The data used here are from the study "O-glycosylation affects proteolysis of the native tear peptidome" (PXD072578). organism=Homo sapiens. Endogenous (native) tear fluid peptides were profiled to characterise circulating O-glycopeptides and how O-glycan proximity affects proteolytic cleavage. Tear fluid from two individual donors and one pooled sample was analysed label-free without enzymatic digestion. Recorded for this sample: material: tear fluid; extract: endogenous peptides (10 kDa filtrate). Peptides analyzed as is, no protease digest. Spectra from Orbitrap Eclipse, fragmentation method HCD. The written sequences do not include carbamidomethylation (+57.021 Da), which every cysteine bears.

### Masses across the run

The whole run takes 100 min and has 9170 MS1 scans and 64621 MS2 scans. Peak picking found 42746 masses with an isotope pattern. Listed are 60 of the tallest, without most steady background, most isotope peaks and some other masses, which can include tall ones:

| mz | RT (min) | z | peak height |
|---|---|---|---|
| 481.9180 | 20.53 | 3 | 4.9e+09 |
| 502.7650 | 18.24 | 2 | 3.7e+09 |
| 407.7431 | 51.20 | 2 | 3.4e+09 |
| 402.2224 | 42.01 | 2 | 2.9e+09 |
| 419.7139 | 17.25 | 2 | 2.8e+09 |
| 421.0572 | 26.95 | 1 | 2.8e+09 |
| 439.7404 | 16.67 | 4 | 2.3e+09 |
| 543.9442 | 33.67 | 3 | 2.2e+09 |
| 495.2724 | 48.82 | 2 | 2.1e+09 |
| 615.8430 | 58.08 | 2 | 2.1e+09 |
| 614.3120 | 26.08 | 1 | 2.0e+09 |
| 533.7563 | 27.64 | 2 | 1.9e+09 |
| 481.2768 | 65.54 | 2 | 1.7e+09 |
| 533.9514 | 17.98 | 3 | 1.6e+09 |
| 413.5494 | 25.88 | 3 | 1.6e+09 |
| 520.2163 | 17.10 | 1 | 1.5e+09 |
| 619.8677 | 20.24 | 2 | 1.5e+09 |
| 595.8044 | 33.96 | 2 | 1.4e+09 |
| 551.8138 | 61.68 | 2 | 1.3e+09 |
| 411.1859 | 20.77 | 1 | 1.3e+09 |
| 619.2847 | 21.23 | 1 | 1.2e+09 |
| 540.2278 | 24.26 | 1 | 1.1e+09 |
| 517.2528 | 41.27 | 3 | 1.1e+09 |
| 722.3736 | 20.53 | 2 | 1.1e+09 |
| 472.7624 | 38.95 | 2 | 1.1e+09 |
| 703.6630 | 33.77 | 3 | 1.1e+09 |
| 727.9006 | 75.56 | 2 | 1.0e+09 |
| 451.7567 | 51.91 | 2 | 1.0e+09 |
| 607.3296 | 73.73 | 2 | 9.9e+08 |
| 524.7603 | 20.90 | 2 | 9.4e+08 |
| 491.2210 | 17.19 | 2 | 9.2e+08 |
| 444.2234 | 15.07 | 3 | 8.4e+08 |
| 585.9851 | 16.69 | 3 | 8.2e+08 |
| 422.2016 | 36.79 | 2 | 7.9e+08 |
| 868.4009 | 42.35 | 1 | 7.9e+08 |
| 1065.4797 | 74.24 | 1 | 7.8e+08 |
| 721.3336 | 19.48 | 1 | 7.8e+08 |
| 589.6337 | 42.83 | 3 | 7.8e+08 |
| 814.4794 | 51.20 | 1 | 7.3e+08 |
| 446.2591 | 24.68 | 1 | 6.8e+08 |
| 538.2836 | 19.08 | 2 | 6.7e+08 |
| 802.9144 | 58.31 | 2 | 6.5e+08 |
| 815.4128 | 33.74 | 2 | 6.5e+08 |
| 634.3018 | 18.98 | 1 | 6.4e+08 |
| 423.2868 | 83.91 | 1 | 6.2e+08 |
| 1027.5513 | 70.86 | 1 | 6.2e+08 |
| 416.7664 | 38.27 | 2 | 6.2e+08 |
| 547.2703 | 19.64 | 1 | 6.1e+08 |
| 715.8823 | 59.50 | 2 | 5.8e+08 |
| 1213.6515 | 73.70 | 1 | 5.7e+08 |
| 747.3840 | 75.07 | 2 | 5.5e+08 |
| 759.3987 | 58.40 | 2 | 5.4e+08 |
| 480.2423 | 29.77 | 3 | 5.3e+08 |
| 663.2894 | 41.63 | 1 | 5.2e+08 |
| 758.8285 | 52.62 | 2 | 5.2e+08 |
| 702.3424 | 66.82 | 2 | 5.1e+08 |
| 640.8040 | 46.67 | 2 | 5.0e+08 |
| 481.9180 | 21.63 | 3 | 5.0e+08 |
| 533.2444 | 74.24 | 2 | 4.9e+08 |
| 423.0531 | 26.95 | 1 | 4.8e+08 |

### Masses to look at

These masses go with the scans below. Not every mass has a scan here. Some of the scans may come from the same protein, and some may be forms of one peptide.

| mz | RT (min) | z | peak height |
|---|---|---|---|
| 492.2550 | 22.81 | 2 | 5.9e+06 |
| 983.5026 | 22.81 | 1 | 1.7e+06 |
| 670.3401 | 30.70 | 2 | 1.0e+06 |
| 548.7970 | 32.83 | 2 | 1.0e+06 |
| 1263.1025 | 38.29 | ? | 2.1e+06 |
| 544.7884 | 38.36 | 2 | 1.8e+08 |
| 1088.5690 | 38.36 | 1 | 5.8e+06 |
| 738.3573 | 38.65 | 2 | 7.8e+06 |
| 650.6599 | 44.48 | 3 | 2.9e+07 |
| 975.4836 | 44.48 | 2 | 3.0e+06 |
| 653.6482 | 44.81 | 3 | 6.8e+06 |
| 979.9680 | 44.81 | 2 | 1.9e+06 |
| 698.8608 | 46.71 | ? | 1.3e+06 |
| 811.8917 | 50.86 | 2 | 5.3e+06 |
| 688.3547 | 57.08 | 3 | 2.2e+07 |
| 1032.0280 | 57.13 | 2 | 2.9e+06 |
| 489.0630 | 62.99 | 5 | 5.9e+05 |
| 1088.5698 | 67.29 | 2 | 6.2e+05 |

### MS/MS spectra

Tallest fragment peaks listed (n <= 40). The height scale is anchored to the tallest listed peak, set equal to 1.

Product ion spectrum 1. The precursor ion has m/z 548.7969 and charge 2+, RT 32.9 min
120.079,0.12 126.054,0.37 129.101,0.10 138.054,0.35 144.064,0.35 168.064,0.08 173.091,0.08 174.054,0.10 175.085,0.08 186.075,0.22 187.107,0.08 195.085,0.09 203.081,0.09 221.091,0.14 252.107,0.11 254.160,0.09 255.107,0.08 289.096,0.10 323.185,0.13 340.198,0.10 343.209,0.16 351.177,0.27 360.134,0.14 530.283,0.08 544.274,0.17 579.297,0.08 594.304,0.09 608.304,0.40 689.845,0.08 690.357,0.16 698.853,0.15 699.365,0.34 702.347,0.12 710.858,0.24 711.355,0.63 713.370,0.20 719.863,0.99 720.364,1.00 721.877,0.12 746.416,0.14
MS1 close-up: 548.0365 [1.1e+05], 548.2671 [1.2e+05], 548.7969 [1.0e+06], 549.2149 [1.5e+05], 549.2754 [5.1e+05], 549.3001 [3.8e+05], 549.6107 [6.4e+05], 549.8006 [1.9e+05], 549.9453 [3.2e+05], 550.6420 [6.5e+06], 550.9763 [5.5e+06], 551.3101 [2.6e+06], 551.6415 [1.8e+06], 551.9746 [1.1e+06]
Best hit: HGGVPGGKQFI
Match probability: 0.90
Runners-up: -
Source protein: Extracellular glycoprotein lacritin (LACRT, Q9GZZ8)
Marked peaks: 120.079 is Imm-F | 195.085 is b2 | 252.107 is b3 | 351.177 is b4 | 690.357 is b8 | 746.416 is y7

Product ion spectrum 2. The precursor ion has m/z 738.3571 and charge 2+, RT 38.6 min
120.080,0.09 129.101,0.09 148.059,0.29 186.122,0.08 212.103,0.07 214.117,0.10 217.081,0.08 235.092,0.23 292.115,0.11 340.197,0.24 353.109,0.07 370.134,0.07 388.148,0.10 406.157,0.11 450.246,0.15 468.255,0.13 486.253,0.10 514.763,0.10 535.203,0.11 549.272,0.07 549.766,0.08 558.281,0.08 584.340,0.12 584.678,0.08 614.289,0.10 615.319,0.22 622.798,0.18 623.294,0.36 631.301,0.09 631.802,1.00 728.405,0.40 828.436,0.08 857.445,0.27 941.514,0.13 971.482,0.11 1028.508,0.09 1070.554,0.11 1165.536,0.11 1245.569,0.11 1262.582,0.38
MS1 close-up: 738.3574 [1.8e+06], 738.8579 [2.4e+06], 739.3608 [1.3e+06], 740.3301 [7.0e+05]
Best hit: GGVPGGKQFIENGSE
Match probability: 0.99
Runners-up: -
Source protein: Extracellular glycoprotein lacritin (LACRT, Q9GZZ8)
Marked peaks: 120.080 is Imm-F | 148.059 is y1 | 186.122 is a3 | 212.103 is int(PGG) | 214.117 is b3 | 217.081 is y2-H2O | 235.092 is y2 | 292.115 is y3 | 340.197 is int(PGGK) | 388.148 is y4-H2O | 406.157 is y4 | 468.255 is int(PGGKQ) | 535.203 is y5 | 615.319 is int(PGGKQF) | 622.798 is y12-H2O++ | 623.294 is y12-NH3++ | 631.802 is y12++ | 828.436 is b9 | 941.514 is b10 | 1070.554 is b11 | 1165.536 is y11 | 1245.569 is y12-NH3 | 1262.582 is y12

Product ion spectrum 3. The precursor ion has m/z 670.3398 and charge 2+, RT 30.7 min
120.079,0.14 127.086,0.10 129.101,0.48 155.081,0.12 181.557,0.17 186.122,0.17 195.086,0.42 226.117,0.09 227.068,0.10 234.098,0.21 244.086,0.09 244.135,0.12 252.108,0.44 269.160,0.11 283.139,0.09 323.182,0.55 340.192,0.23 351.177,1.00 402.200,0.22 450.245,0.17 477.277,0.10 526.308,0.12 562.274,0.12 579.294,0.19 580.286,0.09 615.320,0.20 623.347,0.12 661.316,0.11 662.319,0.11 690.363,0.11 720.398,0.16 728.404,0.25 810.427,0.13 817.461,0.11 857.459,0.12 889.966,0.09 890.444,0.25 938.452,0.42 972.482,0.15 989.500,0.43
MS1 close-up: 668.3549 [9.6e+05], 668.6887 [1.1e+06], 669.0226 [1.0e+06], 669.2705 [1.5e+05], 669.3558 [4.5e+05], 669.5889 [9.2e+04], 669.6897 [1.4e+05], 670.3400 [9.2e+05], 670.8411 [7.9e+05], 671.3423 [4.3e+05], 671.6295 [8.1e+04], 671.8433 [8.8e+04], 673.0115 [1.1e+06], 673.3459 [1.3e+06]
Compared with scan 1, this peptide measures about 243.09 Da heavier. Recurring here: that scan's b2, b3, b4 and b8. Moved by the same mass: scan 1's y7 to 989.500 (y9 here).
Best hit: HGGVPGGKQFIEN
Match probability: 0.90
Runners-up: -
Source protein: Extracellular glycoprotein lacritin (LACRT, Q9GZZ8)
Marked peaks: 120.079 is Imm-F | 195.086 is b2 | 234.098 is b3-H2O | 252.108 is b3 | 323.182 is a4 | 351.177 is b4 | 562.274 is b7 | 615.320 is int(PGGKQF) | 690.363 is b8 | 972.482 is y9-NH3 | 989.500 is y9

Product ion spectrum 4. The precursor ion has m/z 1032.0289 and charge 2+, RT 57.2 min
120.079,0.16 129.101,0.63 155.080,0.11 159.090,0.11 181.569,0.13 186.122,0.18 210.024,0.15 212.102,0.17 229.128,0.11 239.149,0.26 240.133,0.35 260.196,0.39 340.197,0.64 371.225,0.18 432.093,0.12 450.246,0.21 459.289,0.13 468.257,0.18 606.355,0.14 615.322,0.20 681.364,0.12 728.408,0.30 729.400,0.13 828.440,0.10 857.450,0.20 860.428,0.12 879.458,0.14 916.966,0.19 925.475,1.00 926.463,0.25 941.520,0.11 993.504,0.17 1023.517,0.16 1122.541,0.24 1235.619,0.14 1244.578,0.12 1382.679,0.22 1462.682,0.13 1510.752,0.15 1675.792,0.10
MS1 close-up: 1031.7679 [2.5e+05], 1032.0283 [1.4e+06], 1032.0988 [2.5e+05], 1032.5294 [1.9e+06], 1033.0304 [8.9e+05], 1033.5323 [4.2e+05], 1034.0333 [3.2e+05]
Compared with scan 2, this peptide measures about 587.34 Da heavier. Shared peaks include scan 2's b9 and b10. Shifted by that mass, divided by the ion's charge: scan 2's y3 to 879.458 (y8 here), y4 to 993.504 (y9 here), y5 to 1122.541 (y10 here), y12++ to 925.475 (y17++ here).
Best hit: GGVPGGKQFIENGSEFAQKL
Match probability: 0.99
Runners-up: -
Source protein: Extracellular glycoprotein lacritin (LACRT, Q9GZZ8)
Marked peaks: 120.079 is Imm-F | 155.080 is int(PG) | 186.122 is a3 | 212.102 is int(PGG) | 260.196 is y2 | 340.197 is int(PGGK) | 371.225 is y3-NH3 | 459.289 is y4 | 468.257 is int(PGGKQ) | 606.355 is y5 | 615.322 is int(PGGKQF) | 681.364 is b8 | 828.440 is b9 | 879.458 is y8 | 916.966 is y17-NH3++ | 925.475 is y17++ | 941.520 is b10 | 993.504 is y9 | 1023.517 is precursor-NH3++ | 1122.541 is y10 | 1235.619 is y11 | 1382.679 is y12 | 1510.752 is y13 | 1675.792 is b17

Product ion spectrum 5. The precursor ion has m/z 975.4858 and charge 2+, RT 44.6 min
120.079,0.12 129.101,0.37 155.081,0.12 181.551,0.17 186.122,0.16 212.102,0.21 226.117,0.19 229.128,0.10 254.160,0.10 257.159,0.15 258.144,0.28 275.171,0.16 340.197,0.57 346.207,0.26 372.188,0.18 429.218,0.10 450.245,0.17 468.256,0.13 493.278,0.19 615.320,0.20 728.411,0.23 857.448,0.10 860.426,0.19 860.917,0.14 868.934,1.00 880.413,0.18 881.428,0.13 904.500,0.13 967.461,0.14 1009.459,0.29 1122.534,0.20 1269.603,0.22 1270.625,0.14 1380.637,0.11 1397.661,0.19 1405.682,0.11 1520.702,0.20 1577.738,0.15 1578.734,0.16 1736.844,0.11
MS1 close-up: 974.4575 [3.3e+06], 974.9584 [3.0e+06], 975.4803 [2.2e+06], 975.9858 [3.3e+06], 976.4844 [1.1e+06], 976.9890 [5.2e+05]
Relative to scan 4, this peptide measures about 113.09 Da lighter. Moved by the same mass: scan 4's y4 to 346.207 (y3 here), y5 to 493.278 (y4 here), y9 to 880.413 (y8 here), y10 to 1009.459 (y9 here), y11 to 1122.534 (y10 here).
Best hit: GGVPGGKQFIENGSEFAQK
Match probability: 0.99
Runners-up: -
Source protein: Extracellular glycoprotein lacritin (LACRT, Q9GZZ8)
Marked peaks: 120.079 is Imm-F | 129.101 is y1-H2O | 155.081 is int(PG) | 186.122 is a3 | 212.102 is int(PGG) | 257.159 is y2-H2O | 258.144 is y2-NH3 | 275.171 is y2 | 340.197 is int(PGGK) | 346.207 is y3 | 468.256 is int(PGGKQ) | 493.278 is y4 | 615.320 is int(PGGKQF) | 860.426 is y16-NH3++ | 868.934 is y16++ | 880.413 is y8 | 1009.459 is y9 | 1122.534 is y10 | 1269.603 is y11 | 1380.637 is y12-NH3 | 1397.661 is y12 | 1736.844 is y16

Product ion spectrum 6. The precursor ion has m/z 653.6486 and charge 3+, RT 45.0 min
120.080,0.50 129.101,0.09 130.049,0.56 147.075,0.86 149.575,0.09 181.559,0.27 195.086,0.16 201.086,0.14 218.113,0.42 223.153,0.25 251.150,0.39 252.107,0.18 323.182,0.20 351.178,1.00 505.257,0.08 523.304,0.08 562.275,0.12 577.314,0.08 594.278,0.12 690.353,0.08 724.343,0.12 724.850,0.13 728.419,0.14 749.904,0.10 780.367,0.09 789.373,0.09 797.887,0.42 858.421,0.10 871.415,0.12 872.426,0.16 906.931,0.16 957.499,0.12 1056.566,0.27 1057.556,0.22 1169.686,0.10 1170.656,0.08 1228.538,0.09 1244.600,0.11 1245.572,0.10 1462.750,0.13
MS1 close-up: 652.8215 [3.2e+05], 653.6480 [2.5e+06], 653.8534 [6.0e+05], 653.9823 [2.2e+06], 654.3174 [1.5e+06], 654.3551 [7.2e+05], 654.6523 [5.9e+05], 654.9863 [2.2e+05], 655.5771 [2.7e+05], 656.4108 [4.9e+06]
Against scan 3, this peptide measures about 619.26 Da heavier. Shared peaks include that scan's b2, b3, b4 and b7.
Best hit: HGGVPGGKQFIENGSEFAQ
Match probability: 0.90
Runners-up: -
Source protein: Extracellular glycoprotein lacritin (LACRT, Q9GZZ8)
Marked peaks: 120.080 is Imm-F | 130.049 is y1-NH3 | 147.075 is y1 | 195.086 is b2 | 201.086 is y2-NH3 | 218.113 is y2 | 252.107 is b3 | 323.182 is a4 | 351.178 is b4 | 505.257 is b6 | 562.275 is b7 | 724.343 is b15-H2O++ | 724.850 is b15-NH3++ | 789.373 is b16-NH3++ | 797.887 is b16++ | 871.415 is b17++ | 906.931 is b18++

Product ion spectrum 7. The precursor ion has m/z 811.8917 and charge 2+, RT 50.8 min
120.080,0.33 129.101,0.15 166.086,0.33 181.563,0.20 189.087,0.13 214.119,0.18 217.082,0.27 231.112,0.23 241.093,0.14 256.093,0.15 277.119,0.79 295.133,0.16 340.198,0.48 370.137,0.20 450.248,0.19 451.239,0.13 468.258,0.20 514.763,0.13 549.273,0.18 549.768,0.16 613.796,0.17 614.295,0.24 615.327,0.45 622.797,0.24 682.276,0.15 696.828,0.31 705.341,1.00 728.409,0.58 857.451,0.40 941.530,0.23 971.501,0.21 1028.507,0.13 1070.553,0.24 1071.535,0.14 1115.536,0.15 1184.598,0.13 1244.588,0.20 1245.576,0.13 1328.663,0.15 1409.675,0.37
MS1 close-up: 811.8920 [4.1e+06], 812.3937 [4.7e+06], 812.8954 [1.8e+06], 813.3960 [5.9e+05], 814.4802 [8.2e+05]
Compared with scan 2, this peptide measures about 147.07 Da heavier. Recurring here: that scan's b3, b10 and b11. Shifted by that mass, divided by the ion's charge: scan 2's y1 to 295.133 (y2 here), y5 to 682.276 (y6 here), y12 to 1409.675 (y13 here), y12++ to 705.341 (y13++ here).
Best hit: GGVPGGKQFIENGSEF
Match probability: 0.90
Runners-up: -
Source protein: Extracellular glycoprotein lacritin (LACRT, Q9GZZ8)
Marked peaks: 120.080 is Imm-F | 166.086 is y1 | 189.087 is int(SE-CO) | 214.119 is b3 | 217.082 is int(SE) | 277.119 is y2-H2O | 295.133 is y2 | 340.198 is int(PGGK) | 468.258 is int(PGGKQ) | 615.327 is int(PGGKQF) | 682.276 is y6 | 696.828 is y13-NH3++ | 705.341 is y13++ | 941.530 is b10 | 1070.553 is b11 | 1184.598 is b12 | 1328.663 is b14 | 1409.675 is y13

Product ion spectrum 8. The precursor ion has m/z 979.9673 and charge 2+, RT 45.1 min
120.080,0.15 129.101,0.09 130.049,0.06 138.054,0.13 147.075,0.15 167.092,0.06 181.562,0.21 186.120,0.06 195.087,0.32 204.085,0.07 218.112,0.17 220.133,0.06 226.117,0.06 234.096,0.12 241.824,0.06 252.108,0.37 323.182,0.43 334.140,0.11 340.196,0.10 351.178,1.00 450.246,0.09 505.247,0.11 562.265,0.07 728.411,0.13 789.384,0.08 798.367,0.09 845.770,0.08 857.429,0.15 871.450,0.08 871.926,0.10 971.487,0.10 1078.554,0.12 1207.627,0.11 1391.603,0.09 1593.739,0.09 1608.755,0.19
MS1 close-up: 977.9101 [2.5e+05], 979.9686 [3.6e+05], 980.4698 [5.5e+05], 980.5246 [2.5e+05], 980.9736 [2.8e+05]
Same neutral mass as scan 6, in a different charge state and at about the same time. The peaks in common include scan 6's b2, b3, b4, b6, b7, y1 and y2.
Best hit: HGGVPGGKQFIENGSEFAQ
Match probability: 0.90
Runners-up: -
Source protein: Extracellular glycoprotein lacritin (LACRT, Q9GZZ8)
Marked peaks: 120.080 is Imm-F | 130.049 is y1-NH3 | 147.075 is y1 | 167.092 is a2 | 195.087 is b2 | 218.112 is y2 | 234.096 is b3-H2O | 252.108 is b3 | 323.182 is a4 | 340.196 is int(PGGK) | 351.178 is b4 | 505.247 is b6 | 562.265 is b7 | 1078.554 is b11 | 1207.627 is b12 | 1608.755 is y15

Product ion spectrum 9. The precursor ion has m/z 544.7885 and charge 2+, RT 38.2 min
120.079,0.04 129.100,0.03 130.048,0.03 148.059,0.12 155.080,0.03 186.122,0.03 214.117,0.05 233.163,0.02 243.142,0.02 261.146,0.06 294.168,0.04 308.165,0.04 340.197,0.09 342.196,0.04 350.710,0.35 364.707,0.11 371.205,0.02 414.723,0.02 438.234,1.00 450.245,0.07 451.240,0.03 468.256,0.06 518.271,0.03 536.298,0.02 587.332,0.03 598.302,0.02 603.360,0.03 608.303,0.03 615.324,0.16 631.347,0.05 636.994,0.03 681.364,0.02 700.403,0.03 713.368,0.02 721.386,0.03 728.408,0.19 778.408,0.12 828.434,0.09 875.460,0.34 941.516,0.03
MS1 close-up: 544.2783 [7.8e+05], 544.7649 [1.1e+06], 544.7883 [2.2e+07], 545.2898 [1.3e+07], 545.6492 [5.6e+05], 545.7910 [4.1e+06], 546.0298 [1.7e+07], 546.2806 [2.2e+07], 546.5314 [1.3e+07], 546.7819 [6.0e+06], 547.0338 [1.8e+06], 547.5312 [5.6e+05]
Relative to scan 2, the neutral mass is about 387.14 Da lighter. Recurring here: scan 2's b3, b9, b10 and y1. Moved by the same mass, divided by the ion's charge: scan 2's y11 to 778.408 (y7 here), y12 to 875.460 (y8 here), y12++ to 438.234 (y8++ here).
Best hit: GGVPGGKQFIE
Match probability: 0.99
Runners-up: -
Source protein: Extracellular glycoprotein lacritin (LACRT, Q9GZZ8)
Marked peaks: 120.079 is Imm-F | 130.048 is y1-H2O | 148.059 is y1 | 155.080 is int(PG) | 186.122 is a3 | 214.117 is b3 | 243.142 is int(GGK) | 261.146 is y2 | 340.197 is int(PGGK) | 371.205 is int(GGKQ) | 414.723 is b9++ | 438.234 is y8++ | 468.256 is int(PGGKQ) | 615.324 is int(PGGKQF) | 681.364 is b8 | 721.386 is y6 | 778.408 is y7 | 828.434 is b9 | 875.460 is y8 | 941.516 is b10

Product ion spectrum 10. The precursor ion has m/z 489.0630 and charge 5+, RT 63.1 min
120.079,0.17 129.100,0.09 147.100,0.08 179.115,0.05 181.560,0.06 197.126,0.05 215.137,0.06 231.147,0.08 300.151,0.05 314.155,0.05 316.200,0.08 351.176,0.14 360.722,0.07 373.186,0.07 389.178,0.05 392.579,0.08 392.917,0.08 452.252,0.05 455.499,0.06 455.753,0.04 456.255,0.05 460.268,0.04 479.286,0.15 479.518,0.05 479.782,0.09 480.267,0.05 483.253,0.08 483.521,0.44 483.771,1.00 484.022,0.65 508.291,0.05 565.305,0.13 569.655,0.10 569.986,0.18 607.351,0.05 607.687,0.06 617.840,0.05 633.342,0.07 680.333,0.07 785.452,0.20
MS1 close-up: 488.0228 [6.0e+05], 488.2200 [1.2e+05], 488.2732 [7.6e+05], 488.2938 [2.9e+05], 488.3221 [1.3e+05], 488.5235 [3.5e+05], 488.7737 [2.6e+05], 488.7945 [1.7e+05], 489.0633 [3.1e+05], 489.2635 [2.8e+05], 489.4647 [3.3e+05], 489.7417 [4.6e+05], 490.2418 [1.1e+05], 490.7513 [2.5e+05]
Best hit: HGGVPGGKQFIENGSEFAQKLLK
Match probability: 0.60
Runners-up: none of these, probability 0.40
Source protein: Extracellular glycoprotein lacritin (LACRT, Q9GZZ8), if the peptide is right
Marked peaks: 120.079 is Imm-F | 351.176 is b4 | 479.782 is y8-H2O++ | 483.253 is b10++ | 617.840 is y11++

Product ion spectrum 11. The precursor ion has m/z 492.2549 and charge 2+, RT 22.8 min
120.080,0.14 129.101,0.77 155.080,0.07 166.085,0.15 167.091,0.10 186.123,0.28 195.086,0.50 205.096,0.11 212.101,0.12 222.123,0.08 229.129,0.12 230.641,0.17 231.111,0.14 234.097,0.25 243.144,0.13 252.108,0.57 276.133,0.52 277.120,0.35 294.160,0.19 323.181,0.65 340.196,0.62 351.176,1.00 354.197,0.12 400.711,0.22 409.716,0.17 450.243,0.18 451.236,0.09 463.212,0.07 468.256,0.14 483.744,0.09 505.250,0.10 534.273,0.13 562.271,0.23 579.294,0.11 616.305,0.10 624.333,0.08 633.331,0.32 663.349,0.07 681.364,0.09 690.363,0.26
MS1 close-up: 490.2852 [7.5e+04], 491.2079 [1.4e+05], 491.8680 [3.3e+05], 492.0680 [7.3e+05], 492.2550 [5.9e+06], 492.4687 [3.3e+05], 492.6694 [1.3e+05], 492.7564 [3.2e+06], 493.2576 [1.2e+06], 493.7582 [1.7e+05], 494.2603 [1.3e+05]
Against scan 1, this peptide measures about 113.08 Da lighter. Recurring here: that scan's b2, b3, b4 and b8. Shifted by that mass: that scan's y7 to 633.331 (y6 here).
Best hit: HGGVPGGKQF
Match probability: 0.99
Runners-up: -
Source protein: Extracellular glycoprotein lacritin (LACRT, Q9GZZ8)
Marked peaks: 120.080 is Imm-F | 155.080 is int(PG) | 166.085 is y1 | 167.091 is a2 | 186.123 is int(GK) | 195.086 is b2 | 212.101 is int(PGG) | 234.097 is b3-H2O | 243.144 is int(GGK) | 252.108 is b3 | 276.133 is y2-H2O | 277.120 is y2-NH3 | 323.181 is a4 | 340.196 is int(PGGK) | 351.176 is b4 | 400.711 is b9-H2O++ | 409.716 is b9++ | 468.256 is int(PGGKQ) | 483.744 is precursor-NH3++ | 505.250 is b6 | 534.273 is a7 | 562.271 is b7 | 616.305 is y6-NH3 | 633.331 is y6 | 690.363 is b8

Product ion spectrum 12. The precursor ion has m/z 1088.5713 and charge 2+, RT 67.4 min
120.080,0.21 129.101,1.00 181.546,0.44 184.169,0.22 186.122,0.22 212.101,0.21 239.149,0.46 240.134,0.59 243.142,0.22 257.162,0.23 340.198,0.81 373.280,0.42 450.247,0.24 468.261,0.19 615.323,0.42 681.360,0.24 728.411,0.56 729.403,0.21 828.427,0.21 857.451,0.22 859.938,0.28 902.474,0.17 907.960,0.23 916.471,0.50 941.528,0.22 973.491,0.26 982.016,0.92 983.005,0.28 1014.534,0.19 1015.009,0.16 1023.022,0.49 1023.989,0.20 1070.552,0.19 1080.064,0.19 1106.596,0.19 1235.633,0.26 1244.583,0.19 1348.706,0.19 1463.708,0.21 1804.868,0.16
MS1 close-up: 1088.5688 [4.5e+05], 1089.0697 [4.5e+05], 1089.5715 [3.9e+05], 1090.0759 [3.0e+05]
Compared with scan 4, this peptide measures about 113.08 Da heavier. Shared peaks include scan 4's b8, b9 and b10. Moved by the same mass, divided by the ion's charge: that scan's y2 to 373.280 (y3 here), y9 to 1106.596 (y10 here), y10 to 1235.633 (y11 here), y11 to 1348.706 (y12 here), y17++ to 982.016 (y18++ here).
Best hit: GGVPGGKQFIENGSEFAQKLL
Match probability: 0.90
Runners-up: -
Source protein: Extracellular glycoprotein lacritin (LACRT, Q9GZZ8)
Marked peaks: 120.080 is Imm-F | 186.122 is a3 | 212.101 is int(PGG) | 243.142 is int(GGK) | 340.198 is int(PGGK) | 373.280 is y3 | 615.323 is int(PGGKQF) | 681.360 is b8 | 828.427 is b9 | 941.528 is b10 | 973.491 is y18-NH3++ | 982.016 is y18++ | 1023.022 is b20++ | 1070.552 is b11 | 1080.064 is precursor-NH3++ | 1106.596 is y10 | 1235.633 is y11 | 1348.706 is y12

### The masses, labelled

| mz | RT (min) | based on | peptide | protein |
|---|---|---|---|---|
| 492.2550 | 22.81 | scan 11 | HGGVPGGKQF | LACRT |
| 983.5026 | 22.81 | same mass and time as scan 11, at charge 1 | HGGVPGGKQF | LACRT |
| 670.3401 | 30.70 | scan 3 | HGGVPGGKQFIEN | LACRT |
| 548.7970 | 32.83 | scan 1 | HGGVPGGKQFI | LACRT |
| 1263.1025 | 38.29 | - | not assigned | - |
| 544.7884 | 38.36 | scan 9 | GGVPGGKQFIE | LACRT |
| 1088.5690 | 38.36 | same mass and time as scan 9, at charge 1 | GGVPGGKQFIE | LACRT |
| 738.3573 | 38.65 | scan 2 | GGVPGGKQFIENGSE | LACRT |
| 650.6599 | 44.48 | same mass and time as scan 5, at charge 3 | GGVPGGKQFIENGSEFAQK | LACRT |
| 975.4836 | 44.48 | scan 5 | GGVPGGKQFIENGSEFAQK | LACRT |
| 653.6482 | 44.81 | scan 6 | HGGVPGGKQFIENGSEFAQ | LACRT |
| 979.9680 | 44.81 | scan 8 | HGGVPGGKQFIENGSEFAQ | LACRT |
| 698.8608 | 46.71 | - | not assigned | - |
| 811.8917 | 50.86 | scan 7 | GGVPGGKQFIENGSEF | LACRT |
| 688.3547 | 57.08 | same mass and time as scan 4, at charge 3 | GGVPGGKQFIENGSEFAQKL | LACRT |
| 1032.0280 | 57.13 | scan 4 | GGVPGGKQFIENGSEFAQKL | LACRT |
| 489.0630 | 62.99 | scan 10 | HGGVPGGKQFIENGSEFAQKLLK (uncertain) | LACRT, if the peptide is right |
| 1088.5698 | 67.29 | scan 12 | GGVPGGKQFIENGSEFAQKLL | LACRT |

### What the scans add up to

- Scans 1, 2, 3, 4, 5, 6, 7, 8, 9, 11 and 12: 10 peptides of Extracellular glycoprotein lacritin (LACRT, Q9GZZ8). These scans cover residues 107-128 of its 138 residues. Scan 10 may belong here too.